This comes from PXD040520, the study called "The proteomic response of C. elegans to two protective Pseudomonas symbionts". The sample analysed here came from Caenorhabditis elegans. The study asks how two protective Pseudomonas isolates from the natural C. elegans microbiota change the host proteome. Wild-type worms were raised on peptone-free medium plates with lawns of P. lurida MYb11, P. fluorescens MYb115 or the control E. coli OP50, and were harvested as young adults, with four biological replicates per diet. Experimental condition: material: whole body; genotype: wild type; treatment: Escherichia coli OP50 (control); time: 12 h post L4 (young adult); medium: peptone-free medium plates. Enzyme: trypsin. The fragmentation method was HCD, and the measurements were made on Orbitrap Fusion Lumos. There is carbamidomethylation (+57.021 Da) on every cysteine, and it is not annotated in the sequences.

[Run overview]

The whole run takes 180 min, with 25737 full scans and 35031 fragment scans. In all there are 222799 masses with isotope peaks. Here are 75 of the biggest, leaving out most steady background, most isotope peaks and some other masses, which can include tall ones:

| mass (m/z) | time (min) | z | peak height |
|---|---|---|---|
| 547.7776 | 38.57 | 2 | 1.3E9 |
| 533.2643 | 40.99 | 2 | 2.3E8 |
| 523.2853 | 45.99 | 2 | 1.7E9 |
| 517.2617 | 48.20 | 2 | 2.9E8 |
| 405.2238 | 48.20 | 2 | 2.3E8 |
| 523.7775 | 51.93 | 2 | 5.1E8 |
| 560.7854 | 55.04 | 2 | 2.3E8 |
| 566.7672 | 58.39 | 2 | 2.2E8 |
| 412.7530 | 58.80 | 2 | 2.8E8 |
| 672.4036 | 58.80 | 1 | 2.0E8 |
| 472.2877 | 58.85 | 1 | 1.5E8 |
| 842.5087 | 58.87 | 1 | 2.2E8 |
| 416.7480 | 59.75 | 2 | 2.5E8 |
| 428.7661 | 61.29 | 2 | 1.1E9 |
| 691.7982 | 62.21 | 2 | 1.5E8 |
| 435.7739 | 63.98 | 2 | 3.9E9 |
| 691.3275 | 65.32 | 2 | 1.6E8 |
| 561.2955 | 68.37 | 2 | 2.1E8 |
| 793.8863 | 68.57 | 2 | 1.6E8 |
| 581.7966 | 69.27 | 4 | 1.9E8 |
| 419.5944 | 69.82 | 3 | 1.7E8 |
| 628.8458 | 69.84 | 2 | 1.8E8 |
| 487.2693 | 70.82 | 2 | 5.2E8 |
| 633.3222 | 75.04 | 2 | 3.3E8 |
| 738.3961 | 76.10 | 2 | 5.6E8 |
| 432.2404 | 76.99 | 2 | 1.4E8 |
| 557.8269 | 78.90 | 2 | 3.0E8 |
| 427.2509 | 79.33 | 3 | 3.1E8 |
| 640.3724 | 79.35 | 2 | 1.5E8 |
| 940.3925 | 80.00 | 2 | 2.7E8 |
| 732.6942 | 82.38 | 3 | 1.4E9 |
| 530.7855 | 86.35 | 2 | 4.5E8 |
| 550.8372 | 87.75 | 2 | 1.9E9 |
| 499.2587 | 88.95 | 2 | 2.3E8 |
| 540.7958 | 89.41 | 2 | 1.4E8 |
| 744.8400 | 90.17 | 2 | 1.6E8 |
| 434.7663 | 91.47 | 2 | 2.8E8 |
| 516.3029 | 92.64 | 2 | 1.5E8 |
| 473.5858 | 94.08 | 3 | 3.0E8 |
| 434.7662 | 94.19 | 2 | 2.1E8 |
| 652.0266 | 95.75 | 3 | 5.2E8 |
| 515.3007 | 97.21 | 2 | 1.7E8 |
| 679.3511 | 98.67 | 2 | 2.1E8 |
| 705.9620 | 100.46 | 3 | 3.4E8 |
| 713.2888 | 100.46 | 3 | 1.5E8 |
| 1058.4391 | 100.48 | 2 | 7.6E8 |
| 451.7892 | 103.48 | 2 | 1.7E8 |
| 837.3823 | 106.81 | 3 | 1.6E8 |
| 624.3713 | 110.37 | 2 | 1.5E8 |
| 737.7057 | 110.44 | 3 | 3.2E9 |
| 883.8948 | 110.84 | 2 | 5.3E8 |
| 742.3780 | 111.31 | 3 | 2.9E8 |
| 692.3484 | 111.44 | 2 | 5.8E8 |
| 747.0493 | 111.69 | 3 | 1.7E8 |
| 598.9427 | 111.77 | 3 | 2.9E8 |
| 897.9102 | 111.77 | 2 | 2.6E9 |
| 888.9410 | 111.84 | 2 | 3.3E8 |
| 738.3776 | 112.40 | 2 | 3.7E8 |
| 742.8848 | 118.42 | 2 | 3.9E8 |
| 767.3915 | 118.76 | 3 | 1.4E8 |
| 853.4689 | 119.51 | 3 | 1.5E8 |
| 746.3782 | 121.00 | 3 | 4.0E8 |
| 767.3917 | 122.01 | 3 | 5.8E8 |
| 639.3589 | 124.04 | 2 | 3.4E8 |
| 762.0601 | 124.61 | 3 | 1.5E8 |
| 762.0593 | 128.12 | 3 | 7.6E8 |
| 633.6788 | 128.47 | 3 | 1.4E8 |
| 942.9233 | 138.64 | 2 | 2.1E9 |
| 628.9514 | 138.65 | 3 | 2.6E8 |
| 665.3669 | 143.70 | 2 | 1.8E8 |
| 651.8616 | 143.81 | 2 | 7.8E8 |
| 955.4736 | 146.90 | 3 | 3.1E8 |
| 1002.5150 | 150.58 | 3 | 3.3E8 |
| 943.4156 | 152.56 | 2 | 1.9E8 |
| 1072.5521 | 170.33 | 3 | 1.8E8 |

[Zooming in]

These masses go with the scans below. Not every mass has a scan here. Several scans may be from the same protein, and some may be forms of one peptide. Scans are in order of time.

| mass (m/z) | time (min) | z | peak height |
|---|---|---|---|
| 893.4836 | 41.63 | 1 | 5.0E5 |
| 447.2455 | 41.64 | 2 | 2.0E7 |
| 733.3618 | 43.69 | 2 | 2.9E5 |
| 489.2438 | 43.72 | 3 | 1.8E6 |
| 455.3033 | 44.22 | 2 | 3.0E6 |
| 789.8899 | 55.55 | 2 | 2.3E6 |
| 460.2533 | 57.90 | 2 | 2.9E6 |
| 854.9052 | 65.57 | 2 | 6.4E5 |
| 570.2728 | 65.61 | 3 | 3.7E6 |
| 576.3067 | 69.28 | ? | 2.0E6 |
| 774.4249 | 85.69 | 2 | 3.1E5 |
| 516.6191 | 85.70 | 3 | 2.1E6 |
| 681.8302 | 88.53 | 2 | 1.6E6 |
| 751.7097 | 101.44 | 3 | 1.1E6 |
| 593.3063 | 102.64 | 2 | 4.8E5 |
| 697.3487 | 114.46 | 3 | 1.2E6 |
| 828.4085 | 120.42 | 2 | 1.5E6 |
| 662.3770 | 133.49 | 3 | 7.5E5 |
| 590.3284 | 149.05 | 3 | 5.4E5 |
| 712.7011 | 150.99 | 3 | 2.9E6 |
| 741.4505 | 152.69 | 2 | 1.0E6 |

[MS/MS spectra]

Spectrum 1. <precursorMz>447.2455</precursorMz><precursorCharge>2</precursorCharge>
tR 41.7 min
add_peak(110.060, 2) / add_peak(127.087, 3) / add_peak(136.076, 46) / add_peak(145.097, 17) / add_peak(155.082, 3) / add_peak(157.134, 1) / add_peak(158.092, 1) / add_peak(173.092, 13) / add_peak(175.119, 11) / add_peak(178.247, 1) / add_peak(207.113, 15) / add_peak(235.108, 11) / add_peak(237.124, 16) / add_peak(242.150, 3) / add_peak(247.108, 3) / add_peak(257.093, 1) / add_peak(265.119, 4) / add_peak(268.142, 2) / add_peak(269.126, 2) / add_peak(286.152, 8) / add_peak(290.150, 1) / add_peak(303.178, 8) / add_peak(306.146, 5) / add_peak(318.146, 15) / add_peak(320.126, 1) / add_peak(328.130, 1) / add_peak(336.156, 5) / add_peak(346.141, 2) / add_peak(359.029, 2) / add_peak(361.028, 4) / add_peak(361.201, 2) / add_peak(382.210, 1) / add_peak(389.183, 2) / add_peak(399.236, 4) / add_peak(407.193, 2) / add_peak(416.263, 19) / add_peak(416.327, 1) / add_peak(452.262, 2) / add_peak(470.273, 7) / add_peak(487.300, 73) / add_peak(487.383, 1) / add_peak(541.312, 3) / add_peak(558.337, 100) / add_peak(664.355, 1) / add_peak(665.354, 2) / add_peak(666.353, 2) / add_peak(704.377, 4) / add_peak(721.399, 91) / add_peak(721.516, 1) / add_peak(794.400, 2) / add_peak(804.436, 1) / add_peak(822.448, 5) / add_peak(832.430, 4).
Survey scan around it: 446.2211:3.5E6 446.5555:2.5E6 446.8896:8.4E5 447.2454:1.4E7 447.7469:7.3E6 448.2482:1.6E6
Sequences that fit: {"ATYAALQR": "99%"}
Protein: Small ribosomal subunit protein uS5 (rps-2, P51403)
Peak labels: 136.076 imm Y | 145.097 a2 | 155.082 b2-H2O | 158.092 y1-NH3 | 173.092 b2 | 175.119 y1 | 207.113 internal YA-CO | 235.108 internal YA | 237.124 internal TY-CO | 242.150 internal LQ | 247.108 internal TY-H2O | 265.119 internal TY | 286.152 y2-NH3 | 303.178 y2 | 306.146 internal YAA | 318.146 b3-H2O | 336.156 b3 | 361.201 y6++ | 389.183 b4-H2O | 399.236 y3-NH3 | 407.193 b4 | 416.263 y3 | 470.273 y4-NH3 | 487.300 y4 | 541.312 y5-NH3 | 558.337 y5 | 704.377 y6-NH3 | 721.399 y6 | 804.436 y7-H2O | 822.448 y7

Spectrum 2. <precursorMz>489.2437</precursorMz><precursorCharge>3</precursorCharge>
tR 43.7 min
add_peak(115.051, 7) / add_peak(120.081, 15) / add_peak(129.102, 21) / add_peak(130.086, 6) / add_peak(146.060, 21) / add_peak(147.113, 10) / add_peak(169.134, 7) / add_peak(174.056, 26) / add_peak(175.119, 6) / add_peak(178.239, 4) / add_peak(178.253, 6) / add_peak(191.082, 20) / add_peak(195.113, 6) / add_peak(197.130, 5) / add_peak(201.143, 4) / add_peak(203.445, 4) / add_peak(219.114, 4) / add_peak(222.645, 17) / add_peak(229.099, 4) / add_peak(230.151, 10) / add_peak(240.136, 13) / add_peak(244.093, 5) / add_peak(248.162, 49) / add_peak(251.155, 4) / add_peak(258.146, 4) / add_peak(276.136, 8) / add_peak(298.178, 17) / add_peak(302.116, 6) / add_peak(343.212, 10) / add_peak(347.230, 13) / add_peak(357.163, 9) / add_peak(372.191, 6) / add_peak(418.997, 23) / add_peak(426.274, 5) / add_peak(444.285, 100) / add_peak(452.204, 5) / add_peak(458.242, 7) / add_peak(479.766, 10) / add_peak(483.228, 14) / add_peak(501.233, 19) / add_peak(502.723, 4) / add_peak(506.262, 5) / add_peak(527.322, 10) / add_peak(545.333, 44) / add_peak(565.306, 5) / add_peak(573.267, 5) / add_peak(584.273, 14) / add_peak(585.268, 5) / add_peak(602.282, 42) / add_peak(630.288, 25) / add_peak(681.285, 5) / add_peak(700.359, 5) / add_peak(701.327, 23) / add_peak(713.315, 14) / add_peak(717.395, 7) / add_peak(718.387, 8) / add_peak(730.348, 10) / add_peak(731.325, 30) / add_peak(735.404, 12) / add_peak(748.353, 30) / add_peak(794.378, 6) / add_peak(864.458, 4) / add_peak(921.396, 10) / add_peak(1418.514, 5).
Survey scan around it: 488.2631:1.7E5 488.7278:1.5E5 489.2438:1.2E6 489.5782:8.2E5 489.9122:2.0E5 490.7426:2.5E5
Sequences that fit: {"GGEKETEW[Trp->Kynurenin]TPVTK": "90%"}
Protein: Small ribosomal subunit protein uS5 (rps-2, P51403)
Peak labels: 115.051 b2 | 129.102 y1-H2O | 130.086 y1-NH3 | 147.113 y1 | 169.134 internal PV-CO | 197.130 internal PV | 222.645 y4++ | 230.151 y2-H2O | 240.136 internal EK-H2O | 244.093 b3 | 248.162 y2 | 258.146 internal EK | 298.178 internal TPV | 347.230 y3 | 357.163 b7-H2O++ | 372.191 b4 | 426.274 y4-H2O | 444.285 y4 | 452.204 b8-H2O++ | 483.228 b5-H2O | 501.233 b5 | 502.723 b9-H2O++ | 527.322 y5-H2O | 545.333 y5 | 584.273 b6-H2O | 602.282 b6 | 713.315 b7-H2O | 717.395 y6-H2O | 718.387 y6-NH3 | 731.325 b7 | 735.404 y6 | 864.458 y7 | 921.396 b8

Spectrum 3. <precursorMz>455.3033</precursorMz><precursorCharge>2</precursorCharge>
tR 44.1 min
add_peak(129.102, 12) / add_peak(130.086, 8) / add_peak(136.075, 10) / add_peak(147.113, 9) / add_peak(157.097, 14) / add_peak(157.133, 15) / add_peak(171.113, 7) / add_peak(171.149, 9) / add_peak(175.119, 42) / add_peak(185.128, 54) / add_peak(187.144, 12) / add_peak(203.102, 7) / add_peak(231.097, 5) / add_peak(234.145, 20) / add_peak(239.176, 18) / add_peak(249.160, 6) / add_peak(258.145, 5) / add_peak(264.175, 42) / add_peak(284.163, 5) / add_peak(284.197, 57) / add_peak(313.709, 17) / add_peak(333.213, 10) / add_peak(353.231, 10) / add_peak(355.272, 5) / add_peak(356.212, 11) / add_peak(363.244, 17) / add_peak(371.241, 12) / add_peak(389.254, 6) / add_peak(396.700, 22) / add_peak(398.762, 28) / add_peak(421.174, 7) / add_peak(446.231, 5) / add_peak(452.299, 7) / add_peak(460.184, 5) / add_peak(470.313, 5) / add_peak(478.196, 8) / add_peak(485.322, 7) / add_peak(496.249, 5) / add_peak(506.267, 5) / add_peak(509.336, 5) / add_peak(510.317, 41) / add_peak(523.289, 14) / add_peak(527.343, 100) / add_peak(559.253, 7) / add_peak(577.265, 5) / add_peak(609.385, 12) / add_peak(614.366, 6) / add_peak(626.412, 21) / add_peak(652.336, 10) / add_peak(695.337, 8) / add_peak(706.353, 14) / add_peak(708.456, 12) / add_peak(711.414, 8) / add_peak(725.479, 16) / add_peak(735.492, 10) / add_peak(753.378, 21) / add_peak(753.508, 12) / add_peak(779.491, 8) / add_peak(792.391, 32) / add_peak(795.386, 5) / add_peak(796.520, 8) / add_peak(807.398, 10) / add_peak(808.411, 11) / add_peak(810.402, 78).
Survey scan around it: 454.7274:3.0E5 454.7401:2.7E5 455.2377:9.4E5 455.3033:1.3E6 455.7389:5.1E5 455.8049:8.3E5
Sequences that fit: {"LAVVPVRR": "99%"}
Protein: Small ribosomal subunit protein uS5 (rps-2, P51403)
Peak labels: 157.133 a2 | 171.113 internal AV | 175.119 y1 | 185.128 b2 | 264.175 y4++ | 284.197 b3 | 313.709 y5++ | 353.231 internal PVR | 363.244 y6++ | 398.762 y7++ | 452.299 internal VPVR | 509.336 y4-H2O | 510.317 y4-NH3 | 527.343 y4 | 609.385 y5-NH3 | 626.412 y5 | 708.456 y6-NH3 | 725.479 y6 | 735.492 b7 | 779.491 y7-NH3 | 796.520 y7

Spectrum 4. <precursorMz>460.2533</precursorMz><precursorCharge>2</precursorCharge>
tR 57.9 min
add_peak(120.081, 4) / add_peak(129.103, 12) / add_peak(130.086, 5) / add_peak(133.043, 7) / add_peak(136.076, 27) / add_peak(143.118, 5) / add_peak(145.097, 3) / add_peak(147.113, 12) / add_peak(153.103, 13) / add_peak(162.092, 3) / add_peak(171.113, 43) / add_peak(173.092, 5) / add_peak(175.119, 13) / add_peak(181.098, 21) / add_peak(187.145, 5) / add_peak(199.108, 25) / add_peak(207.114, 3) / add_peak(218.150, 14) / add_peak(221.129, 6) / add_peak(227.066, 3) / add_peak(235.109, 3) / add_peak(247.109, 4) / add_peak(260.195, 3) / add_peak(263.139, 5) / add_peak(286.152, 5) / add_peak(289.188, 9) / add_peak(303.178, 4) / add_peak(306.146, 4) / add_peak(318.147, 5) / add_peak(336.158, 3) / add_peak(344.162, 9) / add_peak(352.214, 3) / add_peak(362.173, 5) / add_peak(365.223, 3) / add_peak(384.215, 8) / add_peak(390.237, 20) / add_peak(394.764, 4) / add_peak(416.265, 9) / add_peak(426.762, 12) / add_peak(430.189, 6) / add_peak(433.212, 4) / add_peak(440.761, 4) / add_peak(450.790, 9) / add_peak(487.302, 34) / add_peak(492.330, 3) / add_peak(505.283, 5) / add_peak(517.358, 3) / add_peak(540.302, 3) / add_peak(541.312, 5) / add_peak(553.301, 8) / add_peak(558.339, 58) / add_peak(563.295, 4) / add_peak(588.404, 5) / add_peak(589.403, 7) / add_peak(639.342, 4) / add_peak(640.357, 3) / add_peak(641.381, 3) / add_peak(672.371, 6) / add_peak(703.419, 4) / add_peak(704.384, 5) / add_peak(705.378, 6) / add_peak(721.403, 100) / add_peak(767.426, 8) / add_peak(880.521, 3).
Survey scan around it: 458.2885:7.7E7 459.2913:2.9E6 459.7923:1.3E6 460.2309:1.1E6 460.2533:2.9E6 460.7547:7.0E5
Relative to scan 1, the neutral mass is about 26.02 Da heavier. Recurring here: that scan's y1, y2, y3, y4, y5 and y6. Moved by the same mass: scan 1's b2 to 199.108, b3 to 362.173, b4 to 433.212.
Sequences that fit: {"[Delta:H(2)C(2)]-ATYAALQR": "85%"}
Protein: Small ribosomal subunit protein uS5 (rps-2, P51403)
Peak labels: 136.076 imm Y | 171.113 a2 | 175.119 y1 | 181.098 b2-H2O | 199.108 b2 | 207.114 internal YA-CO | 235.109 internal YA | 286.152 y2-NH3 | 303.178 y2 | 306.146 internal YAA | 318.147 internal TYA-H2O | 336.158 internal TYA | 344.162 b3-H2O | 362.173 b3 | 416.265 y3 | 433.212 b4 | 487.302 y4 | 541.312 y5-NH3 | 558.339 y5 | 704.384 y6-NH3 | 721.403 y6

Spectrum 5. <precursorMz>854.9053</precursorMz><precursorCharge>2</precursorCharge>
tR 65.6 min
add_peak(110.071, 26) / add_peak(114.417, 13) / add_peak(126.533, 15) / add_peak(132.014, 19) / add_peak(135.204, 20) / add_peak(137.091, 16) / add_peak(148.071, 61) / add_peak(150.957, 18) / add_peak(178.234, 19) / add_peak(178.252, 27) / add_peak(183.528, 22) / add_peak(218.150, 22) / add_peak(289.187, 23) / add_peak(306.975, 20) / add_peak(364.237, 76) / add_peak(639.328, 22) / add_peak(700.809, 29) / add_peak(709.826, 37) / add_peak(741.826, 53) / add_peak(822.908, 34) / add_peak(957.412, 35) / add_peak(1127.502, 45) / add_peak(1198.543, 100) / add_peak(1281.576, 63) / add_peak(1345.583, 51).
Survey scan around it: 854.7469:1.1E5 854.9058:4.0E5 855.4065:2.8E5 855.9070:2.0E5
Sequences that fit: {"LLHM[Oxidation]AGIEDCYTAAK": "99%"}
Protein: Small ribosomal subunit protein uS5 (rps-2, P51403)
Peak labels: 110.071 imm H | 218.150 y2 | 289.187 y3 | 364.237 b3 | 639.328 b6 | 709.826 y13-CH4SO++ | 741.826 y13++ | 822.908 precursor-CH4SO++ | 957.412 y8 | 1127.502 y10 | 1198.543 y11 | 1281.576 y12-CH4SO | 1345.583 y12

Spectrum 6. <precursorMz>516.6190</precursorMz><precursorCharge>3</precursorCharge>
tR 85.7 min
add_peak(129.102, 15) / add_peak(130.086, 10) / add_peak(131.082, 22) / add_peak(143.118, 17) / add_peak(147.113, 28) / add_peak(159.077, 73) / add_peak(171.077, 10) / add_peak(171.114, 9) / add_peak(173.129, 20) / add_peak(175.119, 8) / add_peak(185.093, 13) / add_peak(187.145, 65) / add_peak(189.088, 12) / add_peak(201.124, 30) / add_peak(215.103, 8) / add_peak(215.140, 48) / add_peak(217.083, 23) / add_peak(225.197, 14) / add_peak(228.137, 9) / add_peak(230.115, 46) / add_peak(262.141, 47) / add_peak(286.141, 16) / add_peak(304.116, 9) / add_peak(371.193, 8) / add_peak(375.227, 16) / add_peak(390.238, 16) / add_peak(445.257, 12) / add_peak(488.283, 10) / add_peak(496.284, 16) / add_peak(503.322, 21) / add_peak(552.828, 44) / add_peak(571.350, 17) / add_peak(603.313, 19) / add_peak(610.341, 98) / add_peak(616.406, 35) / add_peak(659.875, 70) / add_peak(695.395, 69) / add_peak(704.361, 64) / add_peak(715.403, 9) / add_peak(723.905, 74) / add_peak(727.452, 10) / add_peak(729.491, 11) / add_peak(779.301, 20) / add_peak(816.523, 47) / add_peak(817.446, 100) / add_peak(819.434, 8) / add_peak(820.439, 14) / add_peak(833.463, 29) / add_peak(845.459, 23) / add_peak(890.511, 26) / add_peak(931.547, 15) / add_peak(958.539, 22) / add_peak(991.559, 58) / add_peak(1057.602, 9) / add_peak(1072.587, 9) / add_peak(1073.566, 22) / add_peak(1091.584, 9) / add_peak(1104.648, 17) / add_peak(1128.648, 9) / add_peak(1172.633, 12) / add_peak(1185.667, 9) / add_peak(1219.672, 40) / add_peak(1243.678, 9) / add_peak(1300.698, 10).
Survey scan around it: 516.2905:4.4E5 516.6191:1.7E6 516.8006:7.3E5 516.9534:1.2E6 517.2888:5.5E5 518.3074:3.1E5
Sequences that fit: {"TGAVDLTYRPVIDK": "99%"}
Protein: Succinate dehydrogenase [ubiquinone] flavoprotein subunit, mitochondrial (sdha-2, O44954)
Peak labels: 129.102 y1-H2O | 130.086 y1-NH3 | 131.082 a2 | 143.118 internal AV-CO | 147.113 y1 | 159.077 b2 | 171.114 internal AV | 187.145 internal LT-CO | 215.103 internal VD | 215.140 internal LT | 228.137 internal GAV | 230.115 b3 | 262.141 y2 | 286.141 internal AVD | 375.227 y3 | 496.284 y8++ | 552.828 y9++ | 571.350 y5 | 610.341 y10++ | 659.875 y11++ | 695.395 y12++ | 723.905 y13++ | 727.452 y6 | 890.511 y7 | 991.559 y8 | 1104.648 y9 | 1219.672 y10

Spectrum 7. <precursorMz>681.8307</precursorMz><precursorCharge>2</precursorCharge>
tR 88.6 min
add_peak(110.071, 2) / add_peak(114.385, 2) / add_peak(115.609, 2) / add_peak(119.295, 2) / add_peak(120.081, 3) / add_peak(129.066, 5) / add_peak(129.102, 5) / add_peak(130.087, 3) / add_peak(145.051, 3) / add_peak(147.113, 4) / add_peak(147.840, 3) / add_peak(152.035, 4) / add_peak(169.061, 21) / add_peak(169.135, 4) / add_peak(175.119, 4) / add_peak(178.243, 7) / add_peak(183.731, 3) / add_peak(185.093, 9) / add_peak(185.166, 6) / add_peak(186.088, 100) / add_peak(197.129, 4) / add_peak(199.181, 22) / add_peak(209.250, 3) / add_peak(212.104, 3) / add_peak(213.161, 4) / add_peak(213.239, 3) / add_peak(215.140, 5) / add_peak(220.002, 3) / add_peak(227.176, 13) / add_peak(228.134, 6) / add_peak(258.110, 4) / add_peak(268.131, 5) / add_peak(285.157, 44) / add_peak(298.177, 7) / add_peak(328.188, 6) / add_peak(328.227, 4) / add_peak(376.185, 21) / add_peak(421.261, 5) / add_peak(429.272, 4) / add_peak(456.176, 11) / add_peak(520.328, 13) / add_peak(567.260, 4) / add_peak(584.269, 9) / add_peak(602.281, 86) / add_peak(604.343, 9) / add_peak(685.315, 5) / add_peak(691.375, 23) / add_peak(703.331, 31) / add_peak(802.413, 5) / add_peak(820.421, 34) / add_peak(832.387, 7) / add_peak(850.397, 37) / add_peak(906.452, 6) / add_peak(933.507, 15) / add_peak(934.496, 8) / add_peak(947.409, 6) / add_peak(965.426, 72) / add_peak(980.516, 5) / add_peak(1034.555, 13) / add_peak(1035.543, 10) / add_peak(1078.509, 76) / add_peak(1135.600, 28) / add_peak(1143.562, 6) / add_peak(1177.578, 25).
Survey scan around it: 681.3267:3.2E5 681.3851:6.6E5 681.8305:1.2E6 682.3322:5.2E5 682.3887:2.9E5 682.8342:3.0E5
Sequences that fit: {"GQVLDFTPEGGDK": "99%"}
Protein: Succinate dehydrogenase [ubiquinone] flavoprotein subunit, mitochondrial (sdha-2, O44954)
Peak labels: 120.081 imm F | 129.102 y1-H2O | 130.087 y1-NH3 | 147.113 y1 | 169.061 b2-NH3 | 185.166 internal VL-CO | 186.088 b2 | 213.161 internal VL | 228.134 internal QV | 268.131 b3-NH3 | 285.157 b3 | 328.188 internal VLD | 376.185 y4 | 456.176 internal PEGGD | 584.269 y6-H2O | 602.281 y6 | 685.315 y7-H2O | 703.331 y7 | 832.387 y8-H2O | 850.397 y8 | 947.409 y9-H2O | 965.426 y9 | 1078.509 y10 | 1177.578 y11

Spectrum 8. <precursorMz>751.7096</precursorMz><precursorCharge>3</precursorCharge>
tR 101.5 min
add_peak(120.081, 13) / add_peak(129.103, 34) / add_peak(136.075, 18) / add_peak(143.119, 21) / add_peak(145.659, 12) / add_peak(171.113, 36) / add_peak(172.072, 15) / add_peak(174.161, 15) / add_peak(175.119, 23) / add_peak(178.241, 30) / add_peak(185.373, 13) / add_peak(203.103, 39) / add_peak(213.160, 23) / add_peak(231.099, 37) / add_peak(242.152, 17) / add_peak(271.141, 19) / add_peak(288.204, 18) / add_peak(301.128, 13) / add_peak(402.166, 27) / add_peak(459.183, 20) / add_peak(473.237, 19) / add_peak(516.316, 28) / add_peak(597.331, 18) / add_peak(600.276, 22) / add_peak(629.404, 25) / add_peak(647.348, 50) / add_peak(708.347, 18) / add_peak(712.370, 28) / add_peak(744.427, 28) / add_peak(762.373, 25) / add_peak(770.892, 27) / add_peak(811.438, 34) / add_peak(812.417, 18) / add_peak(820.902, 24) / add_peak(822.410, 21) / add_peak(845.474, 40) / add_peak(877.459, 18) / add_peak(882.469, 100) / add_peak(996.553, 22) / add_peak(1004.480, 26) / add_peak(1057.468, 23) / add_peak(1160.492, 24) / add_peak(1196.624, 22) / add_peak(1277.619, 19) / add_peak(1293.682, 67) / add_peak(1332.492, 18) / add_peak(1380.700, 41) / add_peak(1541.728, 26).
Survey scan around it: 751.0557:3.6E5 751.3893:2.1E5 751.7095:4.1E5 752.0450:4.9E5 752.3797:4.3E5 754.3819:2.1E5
Sequences that fit: {"TEGNVLVCSPSNIAVDHLAEK": "90%"}
Protein: Regulator of nonsense transcripts 1 (smg-2, O76512)
Peak labels: 129.103 y1-H2O | 203.103 a2 | 231.099 b2 | 271.141 internal GNV | 402.166 b4 | 597.331 y5 | 647.348 y12++ | 712.370 y6 | 762.373 y14-NH3++ | 811.438 y7 | 882.469 y8 | 1196.624 y11 | 1293.682 y12 | 1380.700 y13

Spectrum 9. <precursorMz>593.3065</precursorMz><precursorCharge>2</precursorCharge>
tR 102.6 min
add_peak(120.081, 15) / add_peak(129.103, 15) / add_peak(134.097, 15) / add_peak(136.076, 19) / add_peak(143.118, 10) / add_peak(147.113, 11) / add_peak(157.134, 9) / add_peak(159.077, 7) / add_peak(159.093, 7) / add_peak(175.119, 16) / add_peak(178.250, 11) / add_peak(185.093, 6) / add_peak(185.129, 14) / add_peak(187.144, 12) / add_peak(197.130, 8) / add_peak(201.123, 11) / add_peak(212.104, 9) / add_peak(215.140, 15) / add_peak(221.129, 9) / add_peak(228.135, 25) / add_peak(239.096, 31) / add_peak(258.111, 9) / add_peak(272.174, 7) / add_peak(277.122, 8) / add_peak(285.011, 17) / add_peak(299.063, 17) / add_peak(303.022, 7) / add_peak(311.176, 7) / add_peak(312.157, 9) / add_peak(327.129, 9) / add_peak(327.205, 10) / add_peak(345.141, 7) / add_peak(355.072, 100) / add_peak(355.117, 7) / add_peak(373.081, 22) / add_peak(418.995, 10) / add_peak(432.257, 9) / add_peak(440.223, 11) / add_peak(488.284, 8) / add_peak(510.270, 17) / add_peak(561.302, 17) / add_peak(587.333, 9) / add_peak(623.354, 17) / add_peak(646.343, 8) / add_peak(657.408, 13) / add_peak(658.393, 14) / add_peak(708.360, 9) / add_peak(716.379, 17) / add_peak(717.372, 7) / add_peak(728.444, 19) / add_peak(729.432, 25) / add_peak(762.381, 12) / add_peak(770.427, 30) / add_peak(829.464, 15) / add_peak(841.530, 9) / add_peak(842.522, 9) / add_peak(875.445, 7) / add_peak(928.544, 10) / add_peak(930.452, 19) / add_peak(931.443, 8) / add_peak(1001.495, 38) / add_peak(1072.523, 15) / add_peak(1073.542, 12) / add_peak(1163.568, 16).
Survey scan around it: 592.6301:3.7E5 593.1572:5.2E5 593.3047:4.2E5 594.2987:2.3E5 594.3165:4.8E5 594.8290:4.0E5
Sequences that fit: {"IAACFLTAYR": "98%"}
Protein: Proteasome component Ecm29 N-terminal domain-containing protein (ecps-1, Q18983)
Peak labels: 120.081 imm F | 136.076 imm Y | 157.134 a2 | 175.119 y1 | 185.129 b2 | 510.270 y4 | 623.354 y5 | 770.427 y6 | 930.452 y7 | 1001.495 y8 | 1072.523 y9

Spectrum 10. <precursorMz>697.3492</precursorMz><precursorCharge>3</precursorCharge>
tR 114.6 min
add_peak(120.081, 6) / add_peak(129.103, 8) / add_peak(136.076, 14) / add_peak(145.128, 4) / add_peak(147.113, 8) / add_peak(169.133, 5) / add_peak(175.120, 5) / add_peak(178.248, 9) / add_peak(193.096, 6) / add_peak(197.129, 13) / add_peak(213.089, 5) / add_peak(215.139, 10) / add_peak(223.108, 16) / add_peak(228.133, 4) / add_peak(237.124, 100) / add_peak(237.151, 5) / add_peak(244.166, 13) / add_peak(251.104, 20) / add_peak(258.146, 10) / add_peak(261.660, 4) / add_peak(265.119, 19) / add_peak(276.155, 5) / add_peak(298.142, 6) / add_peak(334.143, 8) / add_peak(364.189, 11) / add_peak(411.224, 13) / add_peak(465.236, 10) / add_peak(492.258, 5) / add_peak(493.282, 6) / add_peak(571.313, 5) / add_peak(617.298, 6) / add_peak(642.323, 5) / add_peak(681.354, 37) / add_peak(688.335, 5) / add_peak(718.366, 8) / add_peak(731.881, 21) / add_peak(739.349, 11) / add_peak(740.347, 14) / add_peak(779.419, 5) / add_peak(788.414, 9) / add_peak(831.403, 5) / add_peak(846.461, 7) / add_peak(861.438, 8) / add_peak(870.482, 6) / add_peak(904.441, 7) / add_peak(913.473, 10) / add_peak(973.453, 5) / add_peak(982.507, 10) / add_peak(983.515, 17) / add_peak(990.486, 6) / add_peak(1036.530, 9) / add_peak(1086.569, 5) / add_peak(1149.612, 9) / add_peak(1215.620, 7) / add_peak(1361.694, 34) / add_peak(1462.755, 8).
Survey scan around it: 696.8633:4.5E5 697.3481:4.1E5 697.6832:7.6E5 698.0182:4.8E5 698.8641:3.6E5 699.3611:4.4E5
Sequences that fit: {"TYSYLTPDLW[Trp->Kynurenin]KEEALEK": "90%"}
Protein: Small ribosomal subunit protein uS5 (rps-2, P51403)
Peak labels: 129.103 y1-H2O | 136.076 imm Y | 147.113 y1 | 197.129 internal LT-H2O | 213.089 internal PD | 215.139 internal LT | 223.108 internal YS-CO | 237.124 a2 | 251.104 internal YS | 258.146 y2-H2O | 265.119 b2 | 276.155 y2 | 334.143 b3-H2O | 364.189 internal SYL | 465.236 internal SYLT | 571.313 y5-H2O | 681.354 y11++ | 718.366 y6 | 731.881 y12++ | 779.419 y13-H2O++ | 788.414 y13++ | 846.461 y7 | 861.438 y14-NH3++ | 904.441 y15-H2O++ | 913.473 y15++ | 1036.530 y8 | 1149.612 y9 | 1361.694 y11 | 1462.755 y12

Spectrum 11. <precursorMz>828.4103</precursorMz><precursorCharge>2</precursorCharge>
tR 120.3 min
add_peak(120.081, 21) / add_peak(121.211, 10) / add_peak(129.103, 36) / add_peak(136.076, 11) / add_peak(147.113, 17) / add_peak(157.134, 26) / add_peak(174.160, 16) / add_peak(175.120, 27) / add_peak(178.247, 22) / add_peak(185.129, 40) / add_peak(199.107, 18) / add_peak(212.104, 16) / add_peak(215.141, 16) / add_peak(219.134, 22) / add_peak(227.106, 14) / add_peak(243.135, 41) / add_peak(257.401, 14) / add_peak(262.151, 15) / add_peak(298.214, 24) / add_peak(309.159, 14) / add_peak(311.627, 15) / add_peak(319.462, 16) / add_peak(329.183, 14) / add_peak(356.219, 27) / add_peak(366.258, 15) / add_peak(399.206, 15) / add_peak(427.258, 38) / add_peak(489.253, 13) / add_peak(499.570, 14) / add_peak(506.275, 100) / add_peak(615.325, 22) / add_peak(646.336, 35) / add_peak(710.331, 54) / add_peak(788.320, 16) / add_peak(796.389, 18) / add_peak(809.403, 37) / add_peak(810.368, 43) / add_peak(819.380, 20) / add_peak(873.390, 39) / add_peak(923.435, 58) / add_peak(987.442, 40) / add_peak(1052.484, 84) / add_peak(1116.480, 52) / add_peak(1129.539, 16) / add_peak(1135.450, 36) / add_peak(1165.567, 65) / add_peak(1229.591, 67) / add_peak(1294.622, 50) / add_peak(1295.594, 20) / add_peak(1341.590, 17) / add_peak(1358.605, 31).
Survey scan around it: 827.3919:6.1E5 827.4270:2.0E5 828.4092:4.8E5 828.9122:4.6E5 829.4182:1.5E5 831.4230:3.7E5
Sequences that fit: {"AIIELENYGM[Oxidation]PFSR": "99%"}
Protein: Succinate dehydrogenase [ubiquinone] flavoprotein subunit, mitochondrial (sdha-2, O44954)
Peak labels: 120.081 imm F | 136.076 imm Y | 157.134 a2 | 175.120 y1 | 185.129 b2 | 215.141 internal IE-CO | 243.135 internal IE | 262.151 y2 | 298.214 b3 | 356.219 internal IIE | 427.258 b4 | 489.253 y4-NH3 | 506.275 y4 | 646.336 y6-CH4SO | 710.331 y6 | 873.390 y7 | 923.435 y8-CH4SO | 987.442 y8 | 1052.484 y9-CH4SO | 1116.480 y9 | 1165.567 y10-CH4SO | 1229.591 b11-H2O | 1341.590 y11-NH3 | 1358.605 y11

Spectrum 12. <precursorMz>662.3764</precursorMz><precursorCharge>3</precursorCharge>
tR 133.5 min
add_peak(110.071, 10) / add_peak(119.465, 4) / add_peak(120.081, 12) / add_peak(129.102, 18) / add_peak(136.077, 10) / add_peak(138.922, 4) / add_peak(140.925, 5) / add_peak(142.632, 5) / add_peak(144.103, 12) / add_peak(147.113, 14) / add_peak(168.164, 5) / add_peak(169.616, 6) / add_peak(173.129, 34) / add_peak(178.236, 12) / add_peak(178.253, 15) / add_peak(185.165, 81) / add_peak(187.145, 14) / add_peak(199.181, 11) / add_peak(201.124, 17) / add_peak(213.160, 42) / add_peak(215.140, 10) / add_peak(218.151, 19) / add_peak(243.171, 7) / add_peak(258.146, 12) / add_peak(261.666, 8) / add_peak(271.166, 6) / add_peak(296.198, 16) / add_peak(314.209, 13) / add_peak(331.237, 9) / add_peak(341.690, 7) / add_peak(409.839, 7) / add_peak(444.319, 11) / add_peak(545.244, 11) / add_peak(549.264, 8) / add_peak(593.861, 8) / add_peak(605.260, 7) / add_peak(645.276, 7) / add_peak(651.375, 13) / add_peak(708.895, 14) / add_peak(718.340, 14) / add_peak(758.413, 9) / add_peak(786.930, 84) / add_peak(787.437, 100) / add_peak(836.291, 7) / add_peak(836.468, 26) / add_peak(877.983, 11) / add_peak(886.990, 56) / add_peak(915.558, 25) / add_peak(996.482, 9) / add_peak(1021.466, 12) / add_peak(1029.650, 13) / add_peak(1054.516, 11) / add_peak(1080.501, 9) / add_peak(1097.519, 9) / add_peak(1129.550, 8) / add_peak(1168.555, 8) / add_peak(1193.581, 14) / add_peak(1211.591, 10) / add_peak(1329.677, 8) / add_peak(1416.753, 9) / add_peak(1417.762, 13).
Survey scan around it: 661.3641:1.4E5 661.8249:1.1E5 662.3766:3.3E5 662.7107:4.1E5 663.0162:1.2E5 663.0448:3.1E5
Sequences that fit: {"LVTVGVDDSAIKDIDLLAK": "99%"}
Protein: Centromere/kinetochore protein zw10 homolog (czw-1, Q19642)
Peak labels: 129.102 y1-H2O | 147.113 y1 | 185.165 a2 | 201.124 y2-NH3 | 213.160 b2 | 218.151 y2 | 258.146 internal TVG | 296.198 b3-H2O | 314.209 b3 | 331.237 y3 | 444.319 y4 | 593.861 y11++ | 651.375 y12++ | 708.895 y13++ | 758.413 y14++ | 786.930 y15++ | 787.437 y15++ isotope | 836.468 y16++ | 877.983 y17-H2O++ | 886.990 y17++ | 915.558 y8 | 1416.753 y13 | 1417.762 y13 isotope

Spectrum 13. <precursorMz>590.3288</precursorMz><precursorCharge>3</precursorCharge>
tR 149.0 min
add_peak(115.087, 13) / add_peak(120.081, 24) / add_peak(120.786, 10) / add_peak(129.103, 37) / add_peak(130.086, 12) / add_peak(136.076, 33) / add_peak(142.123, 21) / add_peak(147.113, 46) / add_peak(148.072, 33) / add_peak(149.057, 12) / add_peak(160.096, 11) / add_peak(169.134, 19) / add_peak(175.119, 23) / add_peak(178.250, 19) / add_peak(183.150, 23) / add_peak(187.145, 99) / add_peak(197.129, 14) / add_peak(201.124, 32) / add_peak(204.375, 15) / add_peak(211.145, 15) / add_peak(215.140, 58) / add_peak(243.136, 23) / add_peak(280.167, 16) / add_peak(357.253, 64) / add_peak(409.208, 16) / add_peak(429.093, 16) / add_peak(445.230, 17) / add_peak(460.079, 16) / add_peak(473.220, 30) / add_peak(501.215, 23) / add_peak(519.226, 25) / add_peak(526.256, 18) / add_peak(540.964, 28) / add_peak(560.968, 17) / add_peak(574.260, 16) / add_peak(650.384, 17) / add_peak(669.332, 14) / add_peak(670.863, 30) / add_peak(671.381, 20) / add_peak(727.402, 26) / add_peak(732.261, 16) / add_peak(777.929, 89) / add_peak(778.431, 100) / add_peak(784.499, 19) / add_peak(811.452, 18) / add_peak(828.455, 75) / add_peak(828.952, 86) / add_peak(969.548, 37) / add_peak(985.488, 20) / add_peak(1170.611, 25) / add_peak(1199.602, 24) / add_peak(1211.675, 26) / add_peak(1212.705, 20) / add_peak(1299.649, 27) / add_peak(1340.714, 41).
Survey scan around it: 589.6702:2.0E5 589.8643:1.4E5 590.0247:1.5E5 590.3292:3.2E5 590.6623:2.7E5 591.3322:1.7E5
Sequences that fit: {"ITTLEEIYLNSLPIK with a sodium ion in place of a proton (+21.982 Da) (unlocalised)": "90%"}
Protein: Small ribosomal subunit protein uS5 (rps-2, P51403)
Peak labels: 129.103 y1-H2O | 130.086 y1-NH3 | 136.076 imm Y | 147.113 y1 | 183.150 internal LP-CO | 187.145 a2 | 197.129 b2-H2O | 201.124 internal SL | 211.145 internal LP | 215.140 b2 | 243.136 internal LE | 357.253 y3 | 445.230 internal TTLE | 670.863 y11++ | 727.402 y12++ | 777.929 y13++ | 778.431 y13++ isotope | 784.499 y7 | 828.455 y14++ | 828.952 y14++ isotope | 985.488 b8 | 1211.675 y10 | 1299.649 b11 | 1340.714 y11

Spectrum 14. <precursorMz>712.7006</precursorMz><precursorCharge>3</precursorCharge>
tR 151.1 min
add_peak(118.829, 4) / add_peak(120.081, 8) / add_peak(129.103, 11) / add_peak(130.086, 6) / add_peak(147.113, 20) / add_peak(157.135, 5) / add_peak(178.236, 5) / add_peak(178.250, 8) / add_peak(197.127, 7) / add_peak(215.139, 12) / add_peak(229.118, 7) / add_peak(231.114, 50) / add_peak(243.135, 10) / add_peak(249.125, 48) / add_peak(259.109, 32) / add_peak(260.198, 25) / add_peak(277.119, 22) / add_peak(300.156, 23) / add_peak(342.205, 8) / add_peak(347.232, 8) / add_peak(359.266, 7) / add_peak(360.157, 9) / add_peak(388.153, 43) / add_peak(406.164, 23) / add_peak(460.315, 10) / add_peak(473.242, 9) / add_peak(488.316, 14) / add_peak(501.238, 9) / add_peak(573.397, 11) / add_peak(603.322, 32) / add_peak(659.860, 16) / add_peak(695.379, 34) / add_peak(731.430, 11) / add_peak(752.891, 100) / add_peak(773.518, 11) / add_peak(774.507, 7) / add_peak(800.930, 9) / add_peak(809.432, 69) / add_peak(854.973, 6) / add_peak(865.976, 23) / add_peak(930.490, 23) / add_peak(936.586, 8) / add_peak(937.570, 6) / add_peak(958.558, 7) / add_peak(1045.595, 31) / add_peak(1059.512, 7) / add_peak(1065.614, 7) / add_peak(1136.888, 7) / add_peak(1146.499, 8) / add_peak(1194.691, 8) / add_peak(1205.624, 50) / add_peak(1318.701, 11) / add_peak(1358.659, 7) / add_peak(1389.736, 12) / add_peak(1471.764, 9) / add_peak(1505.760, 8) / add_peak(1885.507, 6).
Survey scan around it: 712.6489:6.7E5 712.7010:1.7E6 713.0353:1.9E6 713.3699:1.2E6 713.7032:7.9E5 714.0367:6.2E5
Sequences that fit: {"EFEIIDALCSNLKDEVLK": "99%"}
Protein: Small ribosomal subunit protein uS5 (rps-2, P51403)
Peak labels: 120.081 imm F | 129.103 y1-H2O | 130.086 y1-NH3 | 147.113 y1 | 215.139 internal EI-CO | 229.118 internal ID | 243.135 internal EI | 249.125 a2 | 259.109 b2-H2O | 260.198 y2 | 277.119 b2 | 300.156 internal IDA | 342.205 internal IID | 359.266 y3 | 388.153 b3-H2O | 406.164 b3 | 488.316 y4 | 501.238 b4-H2O | 603.322 y10++ | 659.860 y11++ | 695.379 y12++ | 731.430 y6 | 752.891 y13++ | 800.930 y14-NH3++ | 809.432 y14++ | 865.976 y15++ | 930.490 y16++ | 958.558 y8 | 1045.595 y9 | 1205.624 y10 | 1318.701 y11 | 1389.736 y12

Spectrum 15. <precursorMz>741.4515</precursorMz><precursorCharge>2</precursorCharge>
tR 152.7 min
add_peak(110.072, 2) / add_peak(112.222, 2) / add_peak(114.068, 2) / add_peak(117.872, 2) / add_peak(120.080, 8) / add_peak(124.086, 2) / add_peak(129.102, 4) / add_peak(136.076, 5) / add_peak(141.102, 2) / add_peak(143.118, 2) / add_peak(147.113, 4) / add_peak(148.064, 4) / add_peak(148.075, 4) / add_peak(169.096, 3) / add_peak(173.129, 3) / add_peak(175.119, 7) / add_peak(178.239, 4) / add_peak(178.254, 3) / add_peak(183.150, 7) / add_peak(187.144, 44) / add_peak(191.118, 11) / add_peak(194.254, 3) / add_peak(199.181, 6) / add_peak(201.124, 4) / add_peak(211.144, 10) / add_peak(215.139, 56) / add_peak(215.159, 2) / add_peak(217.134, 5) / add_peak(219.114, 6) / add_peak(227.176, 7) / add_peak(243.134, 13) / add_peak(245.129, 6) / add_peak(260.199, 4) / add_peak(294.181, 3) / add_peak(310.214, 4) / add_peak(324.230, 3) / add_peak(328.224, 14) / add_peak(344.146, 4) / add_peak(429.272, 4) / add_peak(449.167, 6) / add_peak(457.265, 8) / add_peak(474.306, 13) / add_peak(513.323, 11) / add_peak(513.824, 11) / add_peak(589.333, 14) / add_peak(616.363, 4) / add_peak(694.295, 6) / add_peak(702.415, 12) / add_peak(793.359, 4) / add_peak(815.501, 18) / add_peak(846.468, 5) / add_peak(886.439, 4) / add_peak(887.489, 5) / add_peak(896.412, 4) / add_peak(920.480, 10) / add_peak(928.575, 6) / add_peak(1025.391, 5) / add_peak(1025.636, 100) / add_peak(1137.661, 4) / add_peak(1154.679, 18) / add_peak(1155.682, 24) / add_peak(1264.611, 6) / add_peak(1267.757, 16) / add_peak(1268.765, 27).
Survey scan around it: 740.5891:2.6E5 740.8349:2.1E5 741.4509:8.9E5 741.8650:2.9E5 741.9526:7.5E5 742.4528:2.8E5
Sequences that fit: {"TLLEPLLLDSVIR": "99%"}
Protein: Centromere/kinetochore protein zw10 homolog (czw-1, Q19642)
Peak labels: 175.119 y1 | 183.150 internal PL-CO | 187.144 a2 | 199.181 internal LL-CO | 211.144 internal PL | 215.139 b2 | 227.176 internal LL | 243.134 internal LE | 310.214 b3-H2O | 324.230 internal PLL | 328.224 b3 | 429.272 a4 | 457.265 b4 | 474.306 y4 | 513.323 y9++ | 513.824 y9++ isotope | 589.333 y5 | 702.415 y6 | 815.501 y7 | 928.575 y8 | 1025.636 y9 | 1137.661 y10-NH3 | 1154.679 y10 | 1155.682 y10 isotope | 1267.757 y11

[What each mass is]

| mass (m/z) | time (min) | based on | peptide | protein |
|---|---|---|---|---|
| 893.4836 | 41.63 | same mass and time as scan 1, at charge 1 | ATYAALQR | rps-2 |
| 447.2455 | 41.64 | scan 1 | ATYAALQR | rps-2 |
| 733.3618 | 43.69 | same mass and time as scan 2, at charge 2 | GGEKETEW[Trp->Kynurenin]TPVTK | rps-2 |
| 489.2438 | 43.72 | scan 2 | GGEKETEW[Trp->Kynurenin]TPVTK | rps-2 |
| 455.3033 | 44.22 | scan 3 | LAVVPVRR | rps-2 |
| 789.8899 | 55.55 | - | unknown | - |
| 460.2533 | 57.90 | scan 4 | [Delta:H(2)C(2)]-ATYAALQR | rps-2 |
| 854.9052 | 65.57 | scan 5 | LLHM[Oxidation]AGIEDCYTAAK | rps-2 |
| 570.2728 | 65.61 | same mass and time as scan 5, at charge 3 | LLHM[Oxidation]AGIEDCYTAAK | rps-2 |
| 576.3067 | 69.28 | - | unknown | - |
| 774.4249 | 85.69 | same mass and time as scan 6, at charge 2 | TGAVDLTYRPVIDK | sdha-2 |
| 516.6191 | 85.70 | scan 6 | TGAVDLTYRPVIDK | sdha-2 |
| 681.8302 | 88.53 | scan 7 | GQVLDFTPEGGDK | sdha-2 |
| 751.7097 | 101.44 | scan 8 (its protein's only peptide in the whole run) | TEGNVLVCSPSNIAVDHLAEK | smg-2 (rests on one peptide) |
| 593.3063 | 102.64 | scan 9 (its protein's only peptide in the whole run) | IAACFLTAYR | ecps-1 (rests on one peptide) |
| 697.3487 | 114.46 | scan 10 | TYSYLTPDLW[Trp->Kynurenin]KEEALEK | rps-2 |
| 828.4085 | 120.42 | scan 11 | AIIELENYGM[Oxidation]PFSR | sdha-2 |
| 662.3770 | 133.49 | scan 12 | LVTVGVDDSAIKDIDLLAK | czw-1 |
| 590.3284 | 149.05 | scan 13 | ITTLEEIYLNSLPIK with a sodium ion in place of a proton (+21.982 Da); the site is not settled | rps-2 |
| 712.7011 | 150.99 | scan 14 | EFEIIDALCSNLKDEVLK | rps-2 |
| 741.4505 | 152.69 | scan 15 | TLLEPLLLDSVIR | czw-1 |

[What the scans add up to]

- Scans 1, 2, 3, 4, 5, 10, 13 and 14: 7 peptides of Small ribosomal subunit protein uS5 (rps-2, P51403). These scans cover residues 50-62, 72-104, 156-163, 209-223 and 235-259 of its 272 residues.
- Scans 6, 7 and 11: 3 peptides of Succinate dehydrogenase [ubiquinone] flavoprotein subunit, mitochondrial (sdha-2, O44954). These scans cover residues 123-136, 393-405 and 610-623 of its 640 residues.
- Scans 12 and 15: 2 peptides of Centromere/kinetochore protein zw10 homolog (czw-1, Q19642). These scans cover residues 407-425 and 552-564 of its 778 residues.